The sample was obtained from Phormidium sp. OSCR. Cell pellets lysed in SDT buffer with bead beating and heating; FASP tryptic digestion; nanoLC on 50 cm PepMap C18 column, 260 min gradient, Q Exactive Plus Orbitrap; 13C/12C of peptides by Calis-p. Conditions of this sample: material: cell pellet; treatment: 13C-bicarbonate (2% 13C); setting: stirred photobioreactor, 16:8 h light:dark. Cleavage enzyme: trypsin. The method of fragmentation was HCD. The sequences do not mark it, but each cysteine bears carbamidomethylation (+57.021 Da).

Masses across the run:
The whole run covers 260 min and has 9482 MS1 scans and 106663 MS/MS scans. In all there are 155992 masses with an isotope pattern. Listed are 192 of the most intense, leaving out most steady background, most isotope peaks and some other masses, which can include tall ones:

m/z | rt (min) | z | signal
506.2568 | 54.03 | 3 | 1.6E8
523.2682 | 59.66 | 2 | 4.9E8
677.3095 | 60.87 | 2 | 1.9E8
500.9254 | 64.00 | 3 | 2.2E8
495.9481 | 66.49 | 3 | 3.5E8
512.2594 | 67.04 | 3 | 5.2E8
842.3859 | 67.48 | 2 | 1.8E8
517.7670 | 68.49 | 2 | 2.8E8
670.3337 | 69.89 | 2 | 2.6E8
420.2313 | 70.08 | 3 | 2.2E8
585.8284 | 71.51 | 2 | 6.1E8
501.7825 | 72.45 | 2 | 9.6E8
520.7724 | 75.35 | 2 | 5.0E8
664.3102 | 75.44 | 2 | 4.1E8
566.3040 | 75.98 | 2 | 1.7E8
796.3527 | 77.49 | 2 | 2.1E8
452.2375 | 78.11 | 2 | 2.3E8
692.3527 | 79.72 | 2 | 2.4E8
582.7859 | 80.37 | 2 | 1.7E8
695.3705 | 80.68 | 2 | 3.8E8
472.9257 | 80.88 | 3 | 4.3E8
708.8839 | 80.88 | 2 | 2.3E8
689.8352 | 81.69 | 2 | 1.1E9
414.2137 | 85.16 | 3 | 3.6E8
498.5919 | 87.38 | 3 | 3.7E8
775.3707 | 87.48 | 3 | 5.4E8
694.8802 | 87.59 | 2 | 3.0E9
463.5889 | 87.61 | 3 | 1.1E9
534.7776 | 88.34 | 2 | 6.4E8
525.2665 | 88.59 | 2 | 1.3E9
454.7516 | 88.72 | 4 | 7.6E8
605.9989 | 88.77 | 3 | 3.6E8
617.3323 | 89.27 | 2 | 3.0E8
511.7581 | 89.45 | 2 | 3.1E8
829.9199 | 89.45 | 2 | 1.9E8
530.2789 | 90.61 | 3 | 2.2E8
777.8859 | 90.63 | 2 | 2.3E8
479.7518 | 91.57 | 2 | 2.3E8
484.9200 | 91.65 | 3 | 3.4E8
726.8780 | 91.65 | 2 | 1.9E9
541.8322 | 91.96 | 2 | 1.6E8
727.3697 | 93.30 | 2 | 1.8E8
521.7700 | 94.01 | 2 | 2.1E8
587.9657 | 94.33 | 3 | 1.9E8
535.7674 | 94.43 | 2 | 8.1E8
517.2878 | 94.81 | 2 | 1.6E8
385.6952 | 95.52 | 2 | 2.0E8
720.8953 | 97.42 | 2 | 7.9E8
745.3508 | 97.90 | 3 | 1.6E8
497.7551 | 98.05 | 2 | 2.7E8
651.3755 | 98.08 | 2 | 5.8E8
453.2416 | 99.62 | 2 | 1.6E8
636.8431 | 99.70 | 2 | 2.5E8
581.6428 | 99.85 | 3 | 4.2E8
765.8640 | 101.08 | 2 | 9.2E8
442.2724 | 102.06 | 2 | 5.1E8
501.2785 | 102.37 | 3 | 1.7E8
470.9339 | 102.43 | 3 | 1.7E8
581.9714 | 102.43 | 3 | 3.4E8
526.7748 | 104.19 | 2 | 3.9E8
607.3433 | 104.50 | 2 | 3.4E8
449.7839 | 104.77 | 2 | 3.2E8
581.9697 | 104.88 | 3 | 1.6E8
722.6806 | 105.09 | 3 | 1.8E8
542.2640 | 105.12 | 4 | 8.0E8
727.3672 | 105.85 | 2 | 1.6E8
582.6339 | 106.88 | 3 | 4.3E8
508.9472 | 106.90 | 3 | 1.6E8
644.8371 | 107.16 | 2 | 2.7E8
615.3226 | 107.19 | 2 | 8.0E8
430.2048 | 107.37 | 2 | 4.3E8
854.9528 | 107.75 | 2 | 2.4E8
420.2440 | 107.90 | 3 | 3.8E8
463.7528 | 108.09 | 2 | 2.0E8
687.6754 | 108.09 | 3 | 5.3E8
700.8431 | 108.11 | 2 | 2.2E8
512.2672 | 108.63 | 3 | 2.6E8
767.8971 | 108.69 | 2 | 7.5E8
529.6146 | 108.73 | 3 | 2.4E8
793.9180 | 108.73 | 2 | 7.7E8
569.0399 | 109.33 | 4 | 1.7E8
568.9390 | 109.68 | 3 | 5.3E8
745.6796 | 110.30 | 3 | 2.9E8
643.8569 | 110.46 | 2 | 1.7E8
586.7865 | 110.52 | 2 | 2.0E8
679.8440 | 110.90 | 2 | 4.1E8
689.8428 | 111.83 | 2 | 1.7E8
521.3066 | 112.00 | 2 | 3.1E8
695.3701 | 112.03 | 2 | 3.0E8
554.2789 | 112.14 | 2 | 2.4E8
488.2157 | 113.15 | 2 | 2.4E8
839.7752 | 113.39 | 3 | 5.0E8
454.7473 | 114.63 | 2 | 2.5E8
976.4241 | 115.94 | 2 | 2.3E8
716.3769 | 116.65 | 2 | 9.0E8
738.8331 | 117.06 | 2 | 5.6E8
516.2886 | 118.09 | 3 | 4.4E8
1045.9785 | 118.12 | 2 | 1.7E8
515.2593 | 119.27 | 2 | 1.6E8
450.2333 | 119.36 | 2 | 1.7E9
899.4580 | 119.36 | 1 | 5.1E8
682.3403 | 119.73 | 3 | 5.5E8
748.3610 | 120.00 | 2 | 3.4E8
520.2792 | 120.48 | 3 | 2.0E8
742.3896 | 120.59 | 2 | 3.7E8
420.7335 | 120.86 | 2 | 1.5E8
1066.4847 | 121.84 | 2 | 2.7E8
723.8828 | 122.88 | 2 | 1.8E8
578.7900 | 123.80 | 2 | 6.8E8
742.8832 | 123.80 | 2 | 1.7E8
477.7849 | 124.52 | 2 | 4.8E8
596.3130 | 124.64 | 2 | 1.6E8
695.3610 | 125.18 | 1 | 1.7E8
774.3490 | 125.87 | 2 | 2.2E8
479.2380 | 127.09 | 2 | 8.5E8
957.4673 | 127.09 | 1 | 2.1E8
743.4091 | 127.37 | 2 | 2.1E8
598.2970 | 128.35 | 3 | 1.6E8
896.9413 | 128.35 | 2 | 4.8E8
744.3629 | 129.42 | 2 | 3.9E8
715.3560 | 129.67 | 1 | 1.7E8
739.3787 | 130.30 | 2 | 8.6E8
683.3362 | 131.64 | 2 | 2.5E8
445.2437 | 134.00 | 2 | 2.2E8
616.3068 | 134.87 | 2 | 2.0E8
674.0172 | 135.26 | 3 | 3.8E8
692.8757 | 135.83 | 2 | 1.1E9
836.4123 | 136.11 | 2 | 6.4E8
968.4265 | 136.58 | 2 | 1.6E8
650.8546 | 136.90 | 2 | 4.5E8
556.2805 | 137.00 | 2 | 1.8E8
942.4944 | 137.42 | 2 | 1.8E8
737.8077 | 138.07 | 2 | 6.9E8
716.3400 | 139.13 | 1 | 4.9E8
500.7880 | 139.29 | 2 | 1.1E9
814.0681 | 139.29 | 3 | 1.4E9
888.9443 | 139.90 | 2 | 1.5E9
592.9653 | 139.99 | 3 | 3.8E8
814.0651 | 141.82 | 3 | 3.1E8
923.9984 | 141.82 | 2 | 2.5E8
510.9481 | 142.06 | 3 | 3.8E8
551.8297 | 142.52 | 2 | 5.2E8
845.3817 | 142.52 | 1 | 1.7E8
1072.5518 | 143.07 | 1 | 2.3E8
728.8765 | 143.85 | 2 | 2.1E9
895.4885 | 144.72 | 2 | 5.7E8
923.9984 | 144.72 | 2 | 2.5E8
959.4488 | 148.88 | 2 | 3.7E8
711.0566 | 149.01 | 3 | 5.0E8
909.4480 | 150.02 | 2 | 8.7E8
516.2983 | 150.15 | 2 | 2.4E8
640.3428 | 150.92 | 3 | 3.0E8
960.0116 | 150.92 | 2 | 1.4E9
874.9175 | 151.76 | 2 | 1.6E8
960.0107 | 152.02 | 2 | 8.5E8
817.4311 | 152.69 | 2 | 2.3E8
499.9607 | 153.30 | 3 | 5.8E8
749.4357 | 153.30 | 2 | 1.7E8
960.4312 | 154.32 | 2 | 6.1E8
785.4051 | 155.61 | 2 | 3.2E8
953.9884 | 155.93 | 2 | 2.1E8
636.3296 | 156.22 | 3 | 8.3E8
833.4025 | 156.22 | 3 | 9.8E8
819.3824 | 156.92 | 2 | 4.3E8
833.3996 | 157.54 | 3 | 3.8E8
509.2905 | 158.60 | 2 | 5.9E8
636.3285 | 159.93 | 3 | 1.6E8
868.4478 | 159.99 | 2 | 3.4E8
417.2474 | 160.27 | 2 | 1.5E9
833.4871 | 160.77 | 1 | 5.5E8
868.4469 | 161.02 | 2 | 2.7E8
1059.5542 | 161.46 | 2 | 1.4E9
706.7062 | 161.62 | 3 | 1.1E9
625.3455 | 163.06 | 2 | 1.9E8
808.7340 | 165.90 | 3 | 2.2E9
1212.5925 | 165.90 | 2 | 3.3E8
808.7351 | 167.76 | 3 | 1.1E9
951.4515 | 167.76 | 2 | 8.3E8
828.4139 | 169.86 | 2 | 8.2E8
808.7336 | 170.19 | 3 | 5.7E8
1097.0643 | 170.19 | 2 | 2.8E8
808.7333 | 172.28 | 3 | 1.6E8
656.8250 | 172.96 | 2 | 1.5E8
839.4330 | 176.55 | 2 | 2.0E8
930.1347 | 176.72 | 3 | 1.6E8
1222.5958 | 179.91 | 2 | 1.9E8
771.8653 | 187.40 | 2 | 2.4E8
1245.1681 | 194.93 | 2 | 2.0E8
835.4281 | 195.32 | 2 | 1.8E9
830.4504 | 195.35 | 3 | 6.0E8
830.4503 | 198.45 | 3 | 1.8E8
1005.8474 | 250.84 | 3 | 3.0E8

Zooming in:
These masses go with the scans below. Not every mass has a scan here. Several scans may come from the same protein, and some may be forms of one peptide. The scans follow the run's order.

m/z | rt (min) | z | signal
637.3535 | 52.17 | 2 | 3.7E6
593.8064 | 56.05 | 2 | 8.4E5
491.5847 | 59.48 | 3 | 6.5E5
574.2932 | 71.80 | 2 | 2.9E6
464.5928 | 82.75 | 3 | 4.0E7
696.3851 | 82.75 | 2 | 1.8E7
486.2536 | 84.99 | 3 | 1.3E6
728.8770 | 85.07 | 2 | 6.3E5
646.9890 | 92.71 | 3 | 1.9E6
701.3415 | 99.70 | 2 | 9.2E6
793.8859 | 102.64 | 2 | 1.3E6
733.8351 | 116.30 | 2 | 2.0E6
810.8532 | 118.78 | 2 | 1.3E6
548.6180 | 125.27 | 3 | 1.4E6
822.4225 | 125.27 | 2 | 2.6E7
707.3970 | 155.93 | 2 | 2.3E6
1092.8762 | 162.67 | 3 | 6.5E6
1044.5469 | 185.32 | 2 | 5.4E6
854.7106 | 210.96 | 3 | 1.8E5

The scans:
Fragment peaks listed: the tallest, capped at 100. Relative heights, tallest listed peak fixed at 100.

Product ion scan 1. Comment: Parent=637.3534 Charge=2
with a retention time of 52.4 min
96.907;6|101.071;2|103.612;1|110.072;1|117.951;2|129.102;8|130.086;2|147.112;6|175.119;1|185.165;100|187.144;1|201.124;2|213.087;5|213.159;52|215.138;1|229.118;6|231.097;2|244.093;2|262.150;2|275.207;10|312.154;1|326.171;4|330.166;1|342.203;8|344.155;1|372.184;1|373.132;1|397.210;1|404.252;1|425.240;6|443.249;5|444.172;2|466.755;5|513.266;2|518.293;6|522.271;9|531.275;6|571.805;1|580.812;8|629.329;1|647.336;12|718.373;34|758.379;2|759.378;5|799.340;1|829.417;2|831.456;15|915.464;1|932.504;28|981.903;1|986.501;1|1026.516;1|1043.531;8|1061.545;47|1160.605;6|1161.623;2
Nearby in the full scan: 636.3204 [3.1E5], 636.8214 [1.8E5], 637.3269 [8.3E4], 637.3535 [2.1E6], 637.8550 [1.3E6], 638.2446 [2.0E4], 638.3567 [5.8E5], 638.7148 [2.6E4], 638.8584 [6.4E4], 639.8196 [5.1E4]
First choice: unidentified

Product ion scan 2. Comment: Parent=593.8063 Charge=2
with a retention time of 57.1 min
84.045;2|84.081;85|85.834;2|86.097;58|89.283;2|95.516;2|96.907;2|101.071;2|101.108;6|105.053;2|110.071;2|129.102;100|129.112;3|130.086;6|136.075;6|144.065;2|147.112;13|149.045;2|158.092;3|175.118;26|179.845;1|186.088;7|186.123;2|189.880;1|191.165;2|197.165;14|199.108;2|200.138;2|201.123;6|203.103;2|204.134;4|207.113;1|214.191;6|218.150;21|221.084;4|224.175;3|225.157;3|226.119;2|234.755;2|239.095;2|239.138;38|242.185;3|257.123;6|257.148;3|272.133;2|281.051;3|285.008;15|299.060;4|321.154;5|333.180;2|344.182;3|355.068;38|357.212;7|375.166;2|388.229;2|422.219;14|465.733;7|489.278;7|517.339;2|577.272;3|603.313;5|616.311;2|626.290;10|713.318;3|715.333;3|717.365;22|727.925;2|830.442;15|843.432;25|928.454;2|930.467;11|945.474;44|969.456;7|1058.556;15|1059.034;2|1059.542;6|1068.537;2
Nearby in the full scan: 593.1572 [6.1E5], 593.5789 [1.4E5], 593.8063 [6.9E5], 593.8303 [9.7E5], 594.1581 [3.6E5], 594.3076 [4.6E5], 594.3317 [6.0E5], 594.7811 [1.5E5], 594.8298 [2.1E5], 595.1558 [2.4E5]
First choice: [Acetyl]-TISPQERDAK (0.99)
Fragment assignments: immonium E-H2O = 84.045; immonium K-NH3 = 84.081; immonium L/I = 86.097; immonium Q = 101.071; immonium K = 101.108; y1-H2O = 129.102; immonium R = 129.112; y1-NH3 = 130.086; b1 = 144.065; y1 = 147.112; y2-H2O = 200.138; y2-NH3 = 201.123; y2 = 218.150; b2-H2O = 239.138; b2 = 257.148; y3 = 333.180; b3 = 344.182; y7²⁺ = 422.219; y8²⁺ = 465.733; y4 = 489.278; PQERD internal = 626.290; y7 = 843.432; y8 = 930.467; b8 = 969.456
Another precursor seems to contribute: KIDLNNTNVR (2+, m/z 593.83): y1 = 175.118; b2 = 242.185; b3 = 357.212; y3 = 388.229; y6 = 717.365; y7 = 830.442; y8 = 945.474; y9 = 1058.556

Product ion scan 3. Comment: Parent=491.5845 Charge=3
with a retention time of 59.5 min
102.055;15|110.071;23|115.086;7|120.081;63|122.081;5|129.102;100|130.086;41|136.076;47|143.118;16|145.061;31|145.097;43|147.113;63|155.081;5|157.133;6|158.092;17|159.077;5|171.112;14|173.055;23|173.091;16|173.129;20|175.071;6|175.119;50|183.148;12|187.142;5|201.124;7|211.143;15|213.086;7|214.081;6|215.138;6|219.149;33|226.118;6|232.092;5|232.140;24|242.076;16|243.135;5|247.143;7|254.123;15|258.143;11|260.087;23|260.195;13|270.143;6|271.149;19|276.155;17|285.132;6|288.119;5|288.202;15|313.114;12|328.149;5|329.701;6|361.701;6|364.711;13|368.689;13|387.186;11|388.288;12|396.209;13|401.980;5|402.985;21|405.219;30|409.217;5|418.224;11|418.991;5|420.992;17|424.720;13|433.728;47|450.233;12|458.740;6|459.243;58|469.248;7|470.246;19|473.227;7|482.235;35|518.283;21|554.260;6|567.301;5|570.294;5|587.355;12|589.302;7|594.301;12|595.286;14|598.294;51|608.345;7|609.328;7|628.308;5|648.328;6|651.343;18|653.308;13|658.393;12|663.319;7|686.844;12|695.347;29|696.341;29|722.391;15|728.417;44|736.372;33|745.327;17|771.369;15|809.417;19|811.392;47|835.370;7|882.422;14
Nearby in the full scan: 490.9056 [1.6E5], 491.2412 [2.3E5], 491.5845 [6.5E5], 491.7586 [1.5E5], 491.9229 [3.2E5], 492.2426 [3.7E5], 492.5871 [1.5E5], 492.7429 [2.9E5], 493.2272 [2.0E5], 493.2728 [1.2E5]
First choice: NRPTEM[Oxidation]PLIEEK (0.99)
Fragment assignments: immonium E = 102.055; y1-H2O = 129.102; y1-NH3 = 130.086; y1 = 147.113; b2-NH3 = 254.123; y2-H2O = 258.143; b2 = 271.149; y2 = 276.155; y6²⁺ = 364.711; y3-H2O = 387.186; b4 = 469.248; y4 = 518.283; a5 = 570.294; b5 = 598.294; y6 = 728.417; b6 = 745.327

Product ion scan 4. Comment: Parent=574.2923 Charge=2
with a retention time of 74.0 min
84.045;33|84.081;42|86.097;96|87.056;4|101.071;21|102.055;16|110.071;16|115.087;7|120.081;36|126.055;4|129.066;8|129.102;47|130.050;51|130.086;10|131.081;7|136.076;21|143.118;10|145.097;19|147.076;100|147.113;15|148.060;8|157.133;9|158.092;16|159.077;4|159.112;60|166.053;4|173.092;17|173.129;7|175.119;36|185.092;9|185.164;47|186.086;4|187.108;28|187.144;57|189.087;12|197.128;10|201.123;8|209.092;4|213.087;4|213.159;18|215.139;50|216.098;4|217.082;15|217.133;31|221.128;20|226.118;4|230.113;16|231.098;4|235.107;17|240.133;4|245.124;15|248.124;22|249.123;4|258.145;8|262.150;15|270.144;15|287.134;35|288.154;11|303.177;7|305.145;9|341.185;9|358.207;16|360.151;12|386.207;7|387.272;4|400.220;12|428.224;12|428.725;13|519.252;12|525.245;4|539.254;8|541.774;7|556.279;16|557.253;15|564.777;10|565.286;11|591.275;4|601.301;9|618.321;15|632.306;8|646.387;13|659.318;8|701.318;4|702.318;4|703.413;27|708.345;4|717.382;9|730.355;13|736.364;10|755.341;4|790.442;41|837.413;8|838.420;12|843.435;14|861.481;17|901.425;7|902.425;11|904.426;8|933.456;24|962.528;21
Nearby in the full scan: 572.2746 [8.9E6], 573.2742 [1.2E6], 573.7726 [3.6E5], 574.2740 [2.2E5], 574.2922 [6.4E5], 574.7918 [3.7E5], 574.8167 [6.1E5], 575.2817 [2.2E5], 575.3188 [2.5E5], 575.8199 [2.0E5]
First choice: KEQCLALGTQ (0.99)
Fragment assignments: immonium E-H2O = 84.045; immonium K-NH3 = 84.081; immonium L/I = 86.097; immonium Q = 101.071; immonium E = 102.055; y1-H2O = 129.066; y1-NH3 = 130.050; y1 = 147.076; y2-H2O = 230.113; y2-NH3 = 231.098; b2-H2O = 240.133; y2 = 248.124; b2 = 258.145; y3-H2O = 287.134; y3 = 305.145; a3 = 358.207; b3 = 386.207; y4-H2O = 400.220; precursor-H2O²⁺ = 565.286; b5 = 659.318; b6 = 730.355; b7 = 843.435

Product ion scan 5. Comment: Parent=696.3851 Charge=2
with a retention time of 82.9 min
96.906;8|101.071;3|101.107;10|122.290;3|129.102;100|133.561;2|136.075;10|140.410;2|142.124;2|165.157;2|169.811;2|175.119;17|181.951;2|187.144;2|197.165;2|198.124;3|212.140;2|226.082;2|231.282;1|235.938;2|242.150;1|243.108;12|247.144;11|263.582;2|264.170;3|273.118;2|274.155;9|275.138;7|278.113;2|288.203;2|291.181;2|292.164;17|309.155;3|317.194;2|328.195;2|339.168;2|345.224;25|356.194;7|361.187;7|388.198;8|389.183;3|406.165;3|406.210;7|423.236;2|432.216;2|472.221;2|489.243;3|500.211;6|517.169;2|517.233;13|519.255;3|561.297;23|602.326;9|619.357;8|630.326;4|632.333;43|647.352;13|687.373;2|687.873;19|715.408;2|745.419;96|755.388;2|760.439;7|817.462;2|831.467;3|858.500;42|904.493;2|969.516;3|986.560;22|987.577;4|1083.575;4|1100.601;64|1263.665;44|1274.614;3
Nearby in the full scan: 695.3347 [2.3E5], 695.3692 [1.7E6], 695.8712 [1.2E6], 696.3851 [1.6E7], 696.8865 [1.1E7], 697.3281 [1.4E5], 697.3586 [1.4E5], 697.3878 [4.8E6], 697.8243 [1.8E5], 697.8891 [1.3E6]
First choice: KYNQILASEGIR (0.99)
Fragment assignments: immonium Q = 101.071; a1 = 101.107; immonium Y = 136.075; y1 = 175.119; QI internal = 242.150; NQ internal = 243.108; a2 = 264.170; b2-H2O = 274.155; b2-NH3 = 275.138; YN internal = 278.113; y2 = 288.203; b2 = 292.164; y3-NH3 = 328.195; y3 = 345.224; NQI internal = 356.194; b3-H2O = 388.198; b3-NH3 = 389.183; b3 = 406.210; b4-NH3 = 517.233; YNQI internal = 519.255; y5 = 561.297; a5 = 619.357; b5-NH3 = 630.326; y6 = 632.333; b5 = 647.352; precursor-H2O²⁺ = 687.373; precursor-NH3²⁺ = 687.873; y7 = 745.419; b6 = 760.439; b7 = 831.467; y8 = 858.500; y9 = 986.560; y10-NH3 = 1083.575; y10 = 1100.601; y11 = 1263.665

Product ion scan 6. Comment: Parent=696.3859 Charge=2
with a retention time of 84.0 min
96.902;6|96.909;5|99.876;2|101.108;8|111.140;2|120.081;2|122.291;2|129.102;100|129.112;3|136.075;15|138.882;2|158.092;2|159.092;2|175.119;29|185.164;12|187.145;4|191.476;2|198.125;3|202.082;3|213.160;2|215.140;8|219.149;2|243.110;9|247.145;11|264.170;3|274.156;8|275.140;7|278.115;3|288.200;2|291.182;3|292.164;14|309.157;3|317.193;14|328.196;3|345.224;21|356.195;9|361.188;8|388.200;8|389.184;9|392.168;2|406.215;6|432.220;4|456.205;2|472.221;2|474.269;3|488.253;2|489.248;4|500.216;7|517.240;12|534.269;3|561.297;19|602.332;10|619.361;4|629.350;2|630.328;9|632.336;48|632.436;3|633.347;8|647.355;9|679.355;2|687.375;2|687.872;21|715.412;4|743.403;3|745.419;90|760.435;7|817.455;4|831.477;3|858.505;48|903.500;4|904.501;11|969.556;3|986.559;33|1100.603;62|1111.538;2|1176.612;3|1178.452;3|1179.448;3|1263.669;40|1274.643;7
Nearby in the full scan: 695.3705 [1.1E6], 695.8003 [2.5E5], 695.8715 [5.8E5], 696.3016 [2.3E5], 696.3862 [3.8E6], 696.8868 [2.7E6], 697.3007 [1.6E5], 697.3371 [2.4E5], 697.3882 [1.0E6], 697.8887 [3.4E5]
The same precursor as scan 5. Shared peaks include that scan's y3, y5, y6, y7, y8, y9, y10 and y11.
First choice: KYNQILASEGIR (0.99)
Fragment assignments: a1 = 101.108; immonium Y = 136.075; y1-NH3 = 158.092; y1 = 175.119; NQ internal = 243.110; a2 = 264.170; b2-H2O = 274.156; b2-NH3 = 275.140; YN internal = 278.115; y2 = 288.200; b2 = 292.164; y3-NH3 = 328.196; y3 = 345.224; NQI internal = 356.195; b3-H2O = 388.200; b3-NH3 = 389.184; b3 = 406.215; y4 = 474.269; b4-NH3 = 517.240; b4 = 534.269; y5 = 561.297; b5-NH3 = 630.328; y6 = 632.336; b5 = 647.355; precursor-H2O²⁺ = 687.375; precursor-NH3²⁺ = 687.872; b6-NH3 = 743.403; y7 = 745.419; b6 = 760.435; b7 = 831.477; y8 = 858.505; y9 = 986.559; y10 = 1100.603; y11 = 1263.669

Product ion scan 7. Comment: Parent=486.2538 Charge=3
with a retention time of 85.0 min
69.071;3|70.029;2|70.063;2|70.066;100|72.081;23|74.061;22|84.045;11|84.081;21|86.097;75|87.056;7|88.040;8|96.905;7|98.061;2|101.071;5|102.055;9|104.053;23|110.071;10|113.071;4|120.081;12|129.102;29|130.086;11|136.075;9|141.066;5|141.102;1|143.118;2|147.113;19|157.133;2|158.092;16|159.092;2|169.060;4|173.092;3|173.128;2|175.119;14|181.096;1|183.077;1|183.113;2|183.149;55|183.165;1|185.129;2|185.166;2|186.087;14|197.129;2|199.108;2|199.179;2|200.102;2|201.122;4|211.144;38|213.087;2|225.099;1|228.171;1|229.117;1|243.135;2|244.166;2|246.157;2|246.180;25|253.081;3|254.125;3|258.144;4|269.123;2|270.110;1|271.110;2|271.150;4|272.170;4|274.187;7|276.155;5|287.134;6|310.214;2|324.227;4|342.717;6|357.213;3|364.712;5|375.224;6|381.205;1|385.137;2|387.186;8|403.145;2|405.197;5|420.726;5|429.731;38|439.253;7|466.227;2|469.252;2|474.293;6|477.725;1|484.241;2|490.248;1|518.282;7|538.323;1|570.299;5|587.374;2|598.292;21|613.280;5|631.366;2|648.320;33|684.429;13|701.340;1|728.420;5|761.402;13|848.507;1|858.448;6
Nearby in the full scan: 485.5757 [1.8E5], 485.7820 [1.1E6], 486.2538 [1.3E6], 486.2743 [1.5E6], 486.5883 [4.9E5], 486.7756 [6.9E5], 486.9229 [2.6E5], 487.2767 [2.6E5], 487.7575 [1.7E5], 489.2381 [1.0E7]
Relative to scan 3, this peptide measures about 15.99 Da lighter. The peaks in common include scan 3's b2, b4, b5, y1, y2, y4, y6 and y6²⁺.
First choice: NRPTEMPLIEEK (0.99)
Fragment assignments: immonium P = 70.066; y1²⁺ = 74.061; immonium E-H2O = 84.045; immonium K-NH3 = 84.081; immonium L/I = 86.097; a1 = 87.056; immonium E = 102.055; immonium M = 104.053; y1-H2O = 129.102; y1-NH3 = 130.086; y1 = 147.113; b2-NH3 = 254.125; y2-H2O = 258.144; b2 = 271.150; y2 = 276.155; y6²⁺ = 364.712; y3-H2O = 387.186; y3 = 405.197; b4 = 469.252; y4 = 518.282; a5 = 570.299; b5 = 598.292; y5 = 631.366; y6 = 728.420
Another precursor seems to contribute: IPLSADEVK (2+, m/z 486.27): b2 = 211.144; y2 = 246.180; b3 = 324.227; y3 = 375.224; y4 = 490.248; y6 = 648.320; y7 = 761.402

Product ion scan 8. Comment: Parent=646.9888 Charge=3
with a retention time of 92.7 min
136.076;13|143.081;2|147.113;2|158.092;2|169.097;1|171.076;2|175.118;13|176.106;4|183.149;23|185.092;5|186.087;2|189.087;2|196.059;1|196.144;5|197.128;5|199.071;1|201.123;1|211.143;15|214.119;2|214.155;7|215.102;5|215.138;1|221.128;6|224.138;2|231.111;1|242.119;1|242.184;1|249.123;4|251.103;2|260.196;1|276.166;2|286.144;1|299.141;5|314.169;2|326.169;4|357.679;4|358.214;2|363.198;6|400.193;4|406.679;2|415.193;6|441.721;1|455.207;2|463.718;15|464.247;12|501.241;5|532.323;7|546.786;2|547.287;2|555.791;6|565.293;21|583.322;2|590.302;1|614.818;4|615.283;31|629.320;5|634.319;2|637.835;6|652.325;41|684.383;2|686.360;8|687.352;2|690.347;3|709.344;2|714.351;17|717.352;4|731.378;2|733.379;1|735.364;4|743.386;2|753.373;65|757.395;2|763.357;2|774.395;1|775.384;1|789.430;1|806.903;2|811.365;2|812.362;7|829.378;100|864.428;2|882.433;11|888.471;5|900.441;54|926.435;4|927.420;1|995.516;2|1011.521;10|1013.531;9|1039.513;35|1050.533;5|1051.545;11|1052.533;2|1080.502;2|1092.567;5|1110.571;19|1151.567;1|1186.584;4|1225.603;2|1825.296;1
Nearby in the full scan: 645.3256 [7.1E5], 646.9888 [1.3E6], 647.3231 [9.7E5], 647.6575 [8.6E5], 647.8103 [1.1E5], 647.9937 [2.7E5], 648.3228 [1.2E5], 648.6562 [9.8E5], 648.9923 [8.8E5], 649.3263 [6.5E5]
First choice: not identified

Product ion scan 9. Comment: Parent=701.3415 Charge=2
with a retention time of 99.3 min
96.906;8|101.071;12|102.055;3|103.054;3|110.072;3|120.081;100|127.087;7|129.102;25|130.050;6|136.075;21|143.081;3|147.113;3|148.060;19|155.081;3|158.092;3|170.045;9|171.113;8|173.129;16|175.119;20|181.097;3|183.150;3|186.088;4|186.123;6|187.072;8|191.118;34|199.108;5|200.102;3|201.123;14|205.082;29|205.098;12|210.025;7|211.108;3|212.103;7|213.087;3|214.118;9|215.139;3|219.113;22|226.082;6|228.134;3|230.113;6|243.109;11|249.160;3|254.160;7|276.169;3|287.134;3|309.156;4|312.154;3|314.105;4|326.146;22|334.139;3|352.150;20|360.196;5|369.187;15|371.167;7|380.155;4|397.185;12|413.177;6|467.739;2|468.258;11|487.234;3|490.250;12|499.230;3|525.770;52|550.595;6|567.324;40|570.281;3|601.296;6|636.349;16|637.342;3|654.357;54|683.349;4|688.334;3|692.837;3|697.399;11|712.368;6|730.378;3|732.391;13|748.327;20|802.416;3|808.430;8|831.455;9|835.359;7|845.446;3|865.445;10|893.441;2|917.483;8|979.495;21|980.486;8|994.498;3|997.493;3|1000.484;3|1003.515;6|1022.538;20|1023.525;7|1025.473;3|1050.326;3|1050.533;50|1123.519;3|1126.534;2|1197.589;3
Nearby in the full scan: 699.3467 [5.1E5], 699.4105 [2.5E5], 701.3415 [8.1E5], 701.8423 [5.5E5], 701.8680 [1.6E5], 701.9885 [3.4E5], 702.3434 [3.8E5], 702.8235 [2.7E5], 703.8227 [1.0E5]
First choice: RPDVVSPGGNAFGE (0.99)
Fragment assignments: immonium E = 102.055; immonium F = 120.081; PG-CO internal = 127.087; y1-H2O = 130.050; y1 = 148.060; PG internal = 155.081; NA-CO internal = 158.092; NA internal = 186.088; y2-H2O = 187.072; AF-CO internal = 191.118; y2 = 205.082; FG internal = 205.098; PGG internal = 212.103; PD internal = 213.087; AF internal = 219.113; GNA internal = 243.109; b2 = 254.160; PDV internal = 312.154; PGGN internal = 326.146; y3-H2O = 334.139; y3 = 352.150; b3 = 369.187; PGGNA internal = 397.185; b4 = 468.258; b10²⁺ = 490.250; b11²⁺ = 525.770; b5 = 567.324; b6-H2O = 636.349; b6 = 654.357; y8 = 748.327; b8 = 808.430; y9 = 835.359; b9 = 865.445; b10 = 979.495; a11 = 1022.538; b11 = 1050.533; b12 = 1197.589

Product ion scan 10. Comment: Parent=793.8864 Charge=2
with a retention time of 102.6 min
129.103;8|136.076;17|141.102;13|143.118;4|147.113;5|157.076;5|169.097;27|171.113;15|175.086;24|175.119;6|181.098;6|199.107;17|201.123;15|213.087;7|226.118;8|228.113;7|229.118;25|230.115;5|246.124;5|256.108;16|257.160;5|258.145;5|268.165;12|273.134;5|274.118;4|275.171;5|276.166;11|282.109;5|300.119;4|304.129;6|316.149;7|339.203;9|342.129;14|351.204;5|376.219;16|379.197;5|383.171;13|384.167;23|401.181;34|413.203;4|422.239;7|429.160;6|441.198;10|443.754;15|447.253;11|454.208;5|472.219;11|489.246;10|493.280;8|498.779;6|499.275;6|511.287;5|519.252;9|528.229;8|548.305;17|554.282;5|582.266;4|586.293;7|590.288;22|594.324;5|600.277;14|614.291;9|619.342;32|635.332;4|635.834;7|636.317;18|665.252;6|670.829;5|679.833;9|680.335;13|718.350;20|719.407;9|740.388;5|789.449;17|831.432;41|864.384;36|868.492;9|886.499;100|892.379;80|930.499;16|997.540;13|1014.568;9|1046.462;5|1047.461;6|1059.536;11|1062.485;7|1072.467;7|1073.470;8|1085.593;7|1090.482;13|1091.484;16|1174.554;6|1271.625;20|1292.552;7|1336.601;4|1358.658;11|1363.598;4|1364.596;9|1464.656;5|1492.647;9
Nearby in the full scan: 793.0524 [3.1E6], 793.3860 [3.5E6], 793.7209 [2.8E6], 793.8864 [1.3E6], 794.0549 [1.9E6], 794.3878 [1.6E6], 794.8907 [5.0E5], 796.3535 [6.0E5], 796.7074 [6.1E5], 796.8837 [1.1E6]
First choice: VESPDEVLQANETR (0.99)
Fragment assignments: y1 = 175.119; a2 = 201.123; b2 = 229.118; y2 = 276.166; SPD-H2O internal = 282.109; SPD internal = 300.119; b3 = 316.149; PDE internal = 342.129; b4 = 413.203; ESPD internal = 429.160; PDEV internal = 441.198; y4 = 519.252; b5 = 528.229; PDEVL internal = 554.282; y5 = 590.288; y11²⁺ = 636.317; y12-H2O²⁺ = 670.829; y12²⁺ = 679.833; y12²⁺ 13C = 680.335; y6 = 718.350; y7 = 831.432; y8 = 930.499; y9 = 1059.536; y10 = 1174.554; y11 = 1271.625; y12 = 1358.658

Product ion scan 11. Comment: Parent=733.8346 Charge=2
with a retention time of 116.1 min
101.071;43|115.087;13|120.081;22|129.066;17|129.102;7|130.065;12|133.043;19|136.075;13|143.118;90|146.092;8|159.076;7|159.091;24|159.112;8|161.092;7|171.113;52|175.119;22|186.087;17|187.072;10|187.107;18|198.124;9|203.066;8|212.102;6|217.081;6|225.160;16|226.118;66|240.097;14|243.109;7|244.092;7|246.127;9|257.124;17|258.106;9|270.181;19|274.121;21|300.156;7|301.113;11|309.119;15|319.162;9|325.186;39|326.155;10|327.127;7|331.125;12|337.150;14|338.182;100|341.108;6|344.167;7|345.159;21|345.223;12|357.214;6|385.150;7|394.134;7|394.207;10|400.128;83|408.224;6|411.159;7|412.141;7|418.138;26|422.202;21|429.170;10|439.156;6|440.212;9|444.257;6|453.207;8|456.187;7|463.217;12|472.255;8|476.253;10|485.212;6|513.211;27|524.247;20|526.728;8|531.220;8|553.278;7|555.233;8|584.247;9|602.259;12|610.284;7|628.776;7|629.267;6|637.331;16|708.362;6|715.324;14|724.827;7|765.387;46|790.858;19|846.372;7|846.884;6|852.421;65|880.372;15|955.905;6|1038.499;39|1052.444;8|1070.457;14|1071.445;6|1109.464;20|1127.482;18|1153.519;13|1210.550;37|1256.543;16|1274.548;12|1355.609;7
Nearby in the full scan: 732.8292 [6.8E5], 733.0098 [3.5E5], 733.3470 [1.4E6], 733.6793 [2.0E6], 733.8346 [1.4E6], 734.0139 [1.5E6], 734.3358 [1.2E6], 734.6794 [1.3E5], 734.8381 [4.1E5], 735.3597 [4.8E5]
First choice: AGQGDWSGAIADYR (0.99)
Fragment assignments: a2 = 101.071; b2 = 129.066; immonium Y = 136.075; immonium W = 159.091; y1 = 175.119; b3-NH3 = 240.097; GQG internal = 243.109; b3 = 257.124; IAD internal = 300.156; QGD internal = 301.113; y2 = 338.182; b5-H2O = 411.159; b5-NH3 = 412.141; b5 = 429.170; y3 = 453.207; IADY internal = 463.217; y4 = 524.247; y5 = 637.331; y6 = 708.362; precursor-H2O²⁺ = 724.827; y7 = 765.387; y8 = 852.421; y9 = 1038.499; y10 = 1153.519; y11 = 1210.550; b13-H2O = 1274.548

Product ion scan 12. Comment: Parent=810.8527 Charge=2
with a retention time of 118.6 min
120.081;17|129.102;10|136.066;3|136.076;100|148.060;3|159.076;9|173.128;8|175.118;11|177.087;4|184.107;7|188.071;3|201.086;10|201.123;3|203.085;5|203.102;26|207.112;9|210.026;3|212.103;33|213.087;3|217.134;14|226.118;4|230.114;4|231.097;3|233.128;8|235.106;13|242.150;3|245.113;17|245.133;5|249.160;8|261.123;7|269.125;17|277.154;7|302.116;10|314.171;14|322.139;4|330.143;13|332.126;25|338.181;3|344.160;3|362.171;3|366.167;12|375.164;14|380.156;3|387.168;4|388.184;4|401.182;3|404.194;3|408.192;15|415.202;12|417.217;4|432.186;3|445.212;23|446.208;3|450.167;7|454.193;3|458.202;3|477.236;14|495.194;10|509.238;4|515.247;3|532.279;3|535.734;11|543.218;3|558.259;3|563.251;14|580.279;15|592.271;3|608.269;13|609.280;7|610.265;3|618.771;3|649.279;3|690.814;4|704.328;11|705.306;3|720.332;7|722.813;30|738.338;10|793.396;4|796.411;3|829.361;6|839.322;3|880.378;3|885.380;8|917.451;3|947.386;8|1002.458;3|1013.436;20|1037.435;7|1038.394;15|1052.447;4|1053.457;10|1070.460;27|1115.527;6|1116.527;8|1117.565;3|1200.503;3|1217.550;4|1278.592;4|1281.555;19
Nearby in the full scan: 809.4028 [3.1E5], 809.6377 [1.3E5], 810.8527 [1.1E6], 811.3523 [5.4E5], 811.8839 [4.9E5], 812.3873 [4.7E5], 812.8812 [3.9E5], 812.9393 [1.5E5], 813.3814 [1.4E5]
First choice: FPYTTQM[Oxidation]QGPNYAS (0.99)
Fragment assignments: immonium F = 120.081; immonium Y = 136.076; y2-H2O = 159.076; y2 = 177.087; a2 = 217.134; GPN internal = 269.125; y3-H2O = 322.139; PYT-H2O internal = 344.160; PYT internal = 362.171; YTT internal = 366.167; PNY internal = 375.164; b3 = 408.192; GPNY internal = 432.186; y4 = 454.193; b4 = 509.238; b5-H2O = 592.271; y6 = 608.269; b6-H2O = 720.332; b6 = 738.338; b7 = 885.380; b8 = 1013.436; b9-H2O = 1052.447; b9 = 1070.460; b11-CH4SO = 1217.550; b11 = 1281.555

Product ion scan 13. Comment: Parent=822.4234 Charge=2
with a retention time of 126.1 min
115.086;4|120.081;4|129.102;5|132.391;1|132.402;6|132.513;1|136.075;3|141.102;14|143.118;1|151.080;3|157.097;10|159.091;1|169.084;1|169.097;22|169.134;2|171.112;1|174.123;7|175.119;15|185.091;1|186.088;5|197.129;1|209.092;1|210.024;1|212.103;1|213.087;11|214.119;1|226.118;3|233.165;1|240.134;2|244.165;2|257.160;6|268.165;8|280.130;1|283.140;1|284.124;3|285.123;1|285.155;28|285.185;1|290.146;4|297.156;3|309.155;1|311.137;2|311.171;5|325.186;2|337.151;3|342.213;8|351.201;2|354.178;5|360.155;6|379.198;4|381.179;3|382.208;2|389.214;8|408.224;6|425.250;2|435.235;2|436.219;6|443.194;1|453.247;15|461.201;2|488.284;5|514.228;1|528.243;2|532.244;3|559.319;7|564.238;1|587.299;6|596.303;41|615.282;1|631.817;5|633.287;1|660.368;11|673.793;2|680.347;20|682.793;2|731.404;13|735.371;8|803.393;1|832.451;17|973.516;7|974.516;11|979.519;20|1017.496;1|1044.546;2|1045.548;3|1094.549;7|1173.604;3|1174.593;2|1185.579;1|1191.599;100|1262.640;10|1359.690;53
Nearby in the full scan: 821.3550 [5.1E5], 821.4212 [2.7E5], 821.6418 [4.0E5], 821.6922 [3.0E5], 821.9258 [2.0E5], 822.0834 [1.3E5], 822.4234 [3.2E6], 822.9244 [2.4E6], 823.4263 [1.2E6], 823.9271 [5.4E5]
First choice: VGQPAPDFTATAVVDR (0.99)
Fragment assignments: immonium F = 120.081; a2 = 129.102; PA-CO internal = 141.102; AV-CO internal = 143.118; b2 = 157.097; PA internal = 169.097; AV internal = 171.112; y1 = 175.119; PD-CO internal = 185.091; GQ internal = 186.088; PD internal = 213.087; QP internal = 226.118; a3 = 257.160; GQP internal = 283.140; APD internal = 284.124; b3 = 285.155; y2 = 290.146; QPA internal = 297.156; GQPA internal = 354.178; PDF internal = 360.155; PAPD internal = 381.179; b4 = 382.208; y3 = 389.214; a5 = 425.250; b5-H2O = 435.235; b5-NH3 = 436.219; b5 = 453.247; PDFT internal = 461.201; y4 = 488.284; PAPDF internal = 528.243; PDFTA internal = 532.244; y5 = 559.319; y11-H2O²⁺ = 587.299; y11²⁺ = 596.303; y12²⁺ = 631.817; PDFTAT internal = 633.287; y6 = 660.368; y13²⁺ = 680.347; y7 = 731.404; y14-H2O²⁺ = 735.371; y8 = 832.451; y9 = 979.519; y10 = 1094.549; y11 = 1191.599; y12 = 1262.640; y13 = 1359.690

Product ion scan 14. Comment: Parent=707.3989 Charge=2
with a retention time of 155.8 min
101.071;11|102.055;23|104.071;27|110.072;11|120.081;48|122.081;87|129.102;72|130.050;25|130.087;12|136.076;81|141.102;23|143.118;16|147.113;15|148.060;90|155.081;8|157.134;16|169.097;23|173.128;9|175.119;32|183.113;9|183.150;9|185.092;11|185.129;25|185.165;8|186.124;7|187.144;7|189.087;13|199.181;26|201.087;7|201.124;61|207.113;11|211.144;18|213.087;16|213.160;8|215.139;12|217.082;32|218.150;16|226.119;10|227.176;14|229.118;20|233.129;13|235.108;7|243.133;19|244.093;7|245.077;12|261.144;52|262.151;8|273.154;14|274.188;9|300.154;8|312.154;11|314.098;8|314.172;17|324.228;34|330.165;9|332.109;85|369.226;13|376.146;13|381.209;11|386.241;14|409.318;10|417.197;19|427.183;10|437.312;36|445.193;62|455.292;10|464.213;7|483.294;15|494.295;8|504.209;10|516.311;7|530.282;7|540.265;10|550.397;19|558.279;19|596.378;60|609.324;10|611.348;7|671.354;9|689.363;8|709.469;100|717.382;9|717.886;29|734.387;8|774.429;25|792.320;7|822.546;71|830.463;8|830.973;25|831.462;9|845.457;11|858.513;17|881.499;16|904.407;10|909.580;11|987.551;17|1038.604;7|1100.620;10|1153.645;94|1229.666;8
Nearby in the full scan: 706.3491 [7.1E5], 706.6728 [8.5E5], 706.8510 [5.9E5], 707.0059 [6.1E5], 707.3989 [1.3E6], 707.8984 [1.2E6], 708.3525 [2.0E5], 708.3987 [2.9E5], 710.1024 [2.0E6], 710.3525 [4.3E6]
First choice: SGKPLLIISEDIE (0.99)
Fragment assignments: immonium E = 102.055; y1-H2O = 130.050; y1 = 148.060; y2-H2O = 243.133; y2 = 261.144; b3 = 273.154; ISE-H2O internal = 312.154; SED-H2O internal = 314.098; PLL internal = 324.228; ISE internal = 330.165; SED internal = 332.109; PLLI internal = 437.312; ISED internal = 445.193; b9²⁺ = 455.292; b5 = 483.294; PLLII internal = 550.397; b6 = 596.378; b7 = 709.469; b8 = 822.546; b9 = 909.580; b11 = 1153.645

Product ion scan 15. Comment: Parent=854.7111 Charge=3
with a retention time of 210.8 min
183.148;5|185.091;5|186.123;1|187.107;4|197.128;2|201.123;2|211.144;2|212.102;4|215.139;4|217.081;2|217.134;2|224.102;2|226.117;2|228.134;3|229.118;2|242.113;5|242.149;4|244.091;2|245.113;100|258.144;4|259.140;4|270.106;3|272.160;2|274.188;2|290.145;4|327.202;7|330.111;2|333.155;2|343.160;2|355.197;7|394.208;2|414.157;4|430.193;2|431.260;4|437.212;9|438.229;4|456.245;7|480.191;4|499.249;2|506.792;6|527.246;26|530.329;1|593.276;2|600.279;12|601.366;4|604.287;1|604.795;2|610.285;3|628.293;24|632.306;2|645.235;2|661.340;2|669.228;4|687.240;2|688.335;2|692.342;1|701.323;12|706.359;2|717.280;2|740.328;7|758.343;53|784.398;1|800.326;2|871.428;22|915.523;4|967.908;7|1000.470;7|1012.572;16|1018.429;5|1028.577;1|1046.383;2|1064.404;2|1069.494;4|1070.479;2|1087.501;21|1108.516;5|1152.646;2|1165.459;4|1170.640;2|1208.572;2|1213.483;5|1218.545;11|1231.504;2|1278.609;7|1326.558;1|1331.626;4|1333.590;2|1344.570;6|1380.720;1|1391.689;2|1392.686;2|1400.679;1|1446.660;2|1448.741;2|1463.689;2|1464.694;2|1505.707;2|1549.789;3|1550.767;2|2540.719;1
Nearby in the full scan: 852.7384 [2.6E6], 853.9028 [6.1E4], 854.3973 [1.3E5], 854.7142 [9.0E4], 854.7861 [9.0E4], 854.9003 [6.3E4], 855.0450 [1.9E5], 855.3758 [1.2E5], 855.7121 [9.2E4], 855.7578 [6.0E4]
First choice: GDPSGITPGDCSSLMSEIGTYFDR (0.99)
Fragment assignments: PS internal = 185.091; IT-H2O internal = 197.128; SL internal = 201.123; IT internal = 215.139; SE internal = 217.081; a3 = 242.113; SGI internal = 258.144; b3 = 270.106; GIT internal = 272.160; y2 = 290.145; PSGI internal = 355.197; b5 = 414.157; y3 = 437.212; PSGIT internal = 456.245; a6 = 499.249; b6 = 527.246; y4 = 600.279; b7-H2O = 610.285; b7 = 628.293; y5 = 701.323; y6-H2O = 740.328; y6 = 758.343; y7 = 871.428; y17²⁺ = 967.908; y8 = 1000.470; y18²⁺ = 1018.429; y9-H2O = 1069.494; y9-NH3 = 1070.479; y9 = 1087.501; b13-H2O = 1213.483; y10 = 1218.545; b14-H2O = 1326.558; y11 = 1331.626; b14 = 1344.570; y13 = 1505.707

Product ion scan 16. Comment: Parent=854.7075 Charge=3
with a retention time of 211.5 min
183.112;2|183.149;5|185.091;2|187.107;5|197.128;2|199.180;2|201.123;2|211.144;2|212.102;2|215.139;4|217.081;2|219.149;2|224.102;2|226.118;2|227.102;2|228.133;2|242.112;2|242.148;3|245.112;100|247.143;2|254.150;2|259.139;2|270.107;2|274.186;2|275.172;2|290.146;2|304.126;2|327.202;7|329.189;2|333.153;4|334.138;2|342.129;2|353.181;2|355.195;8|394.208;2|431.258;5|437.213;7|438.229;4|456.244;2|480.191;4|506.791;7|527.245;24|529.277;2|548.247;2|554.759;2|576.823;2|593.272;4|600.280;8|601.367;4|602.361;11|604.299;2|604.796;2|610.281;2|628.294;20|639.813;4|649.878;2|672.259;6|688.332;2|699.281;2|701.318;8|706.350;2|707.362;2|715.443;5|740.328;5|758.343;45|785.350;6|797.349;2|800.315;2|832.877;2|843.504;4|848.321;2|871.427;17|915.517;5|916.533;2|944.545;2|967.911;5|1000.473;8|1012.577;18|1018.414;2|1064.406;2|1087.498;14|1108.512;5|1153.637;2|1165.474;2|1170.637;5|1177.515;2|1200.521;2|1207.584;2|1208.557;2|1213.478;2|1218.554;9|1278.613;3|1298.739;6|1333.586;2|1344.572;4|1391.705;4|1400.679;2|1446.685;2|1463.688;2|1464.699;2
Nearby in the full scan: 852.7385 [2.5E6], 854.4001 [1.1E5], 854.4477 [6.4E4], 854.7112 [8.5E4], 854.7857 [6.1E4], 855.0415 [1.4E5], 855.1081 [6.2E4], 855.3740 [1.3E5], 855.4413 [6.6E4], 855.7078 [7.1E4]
Same precursor as scan 15. Shared peaks include that scan's y4, y5, y6, y7, y8, y9, y10 and y17²⁺.
First choice: GDPSGITPGDCSSLMSEIGTYFDR (0.99)
Fragment assignments: a3 = 242.112; b3 = 270.107; y2 = 290.146; PSGI internal = 355.195; y3 = 437.213; PSGIT internal = 456.244; b6 = 527.245; y4 = 600.280; b7-H2O = 610.281; b7 = 628.294; y5 = 701.318; y6-H2O = 740.328; y6 = 758.343; y7 = 871.427; y17²⁺ = 967.911; y8 = 1000.473; y9 = 1087.498; y10-H2O = 1200.521; b13-H2O = 1213.478; y10 = 1218.554; b14 = 1344.572

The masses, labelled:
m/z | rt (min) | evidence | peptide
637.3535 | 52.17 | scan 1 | not assigned
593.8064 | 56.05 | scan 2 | [Acetyl]-TISPQERDAK
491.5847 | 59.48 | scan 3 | NRPTEM[Oxidation]PLIEEK
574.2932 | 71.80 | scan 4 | KEQCLALGTQ
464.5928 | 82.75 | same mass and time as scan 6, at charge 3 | KYNQILASEGIR
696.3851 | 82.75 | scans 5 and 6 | KYNQILASEGIR
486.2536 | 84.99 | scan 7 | NRPTEMPLIEEK
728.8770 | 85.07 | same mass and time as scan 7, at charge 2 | NRPTEMPLIEEK
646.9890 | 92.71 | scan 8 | not assigned
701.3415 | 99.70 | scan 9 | RPDVVSPGGNAFGE
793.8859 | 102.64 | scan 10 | VESPDEVLQANETR
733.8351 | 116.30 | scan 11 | AGQGDWSGAIADYR
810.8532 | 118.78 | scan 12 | FPYTTQM[Oxidation]QGPNYAS
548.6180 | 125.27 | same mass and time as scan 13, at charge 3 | VGQPAPDFTATAVVDR
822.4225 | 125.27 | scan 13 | VGQPAPDFTATAVVDR
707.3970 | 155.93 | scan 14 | SGKPLLIISEDIE
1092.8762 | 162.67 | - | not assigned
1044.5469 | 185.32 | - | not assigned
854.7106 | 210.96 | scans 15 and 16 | GDPSGITPGDCSSLMSEIGTYFDR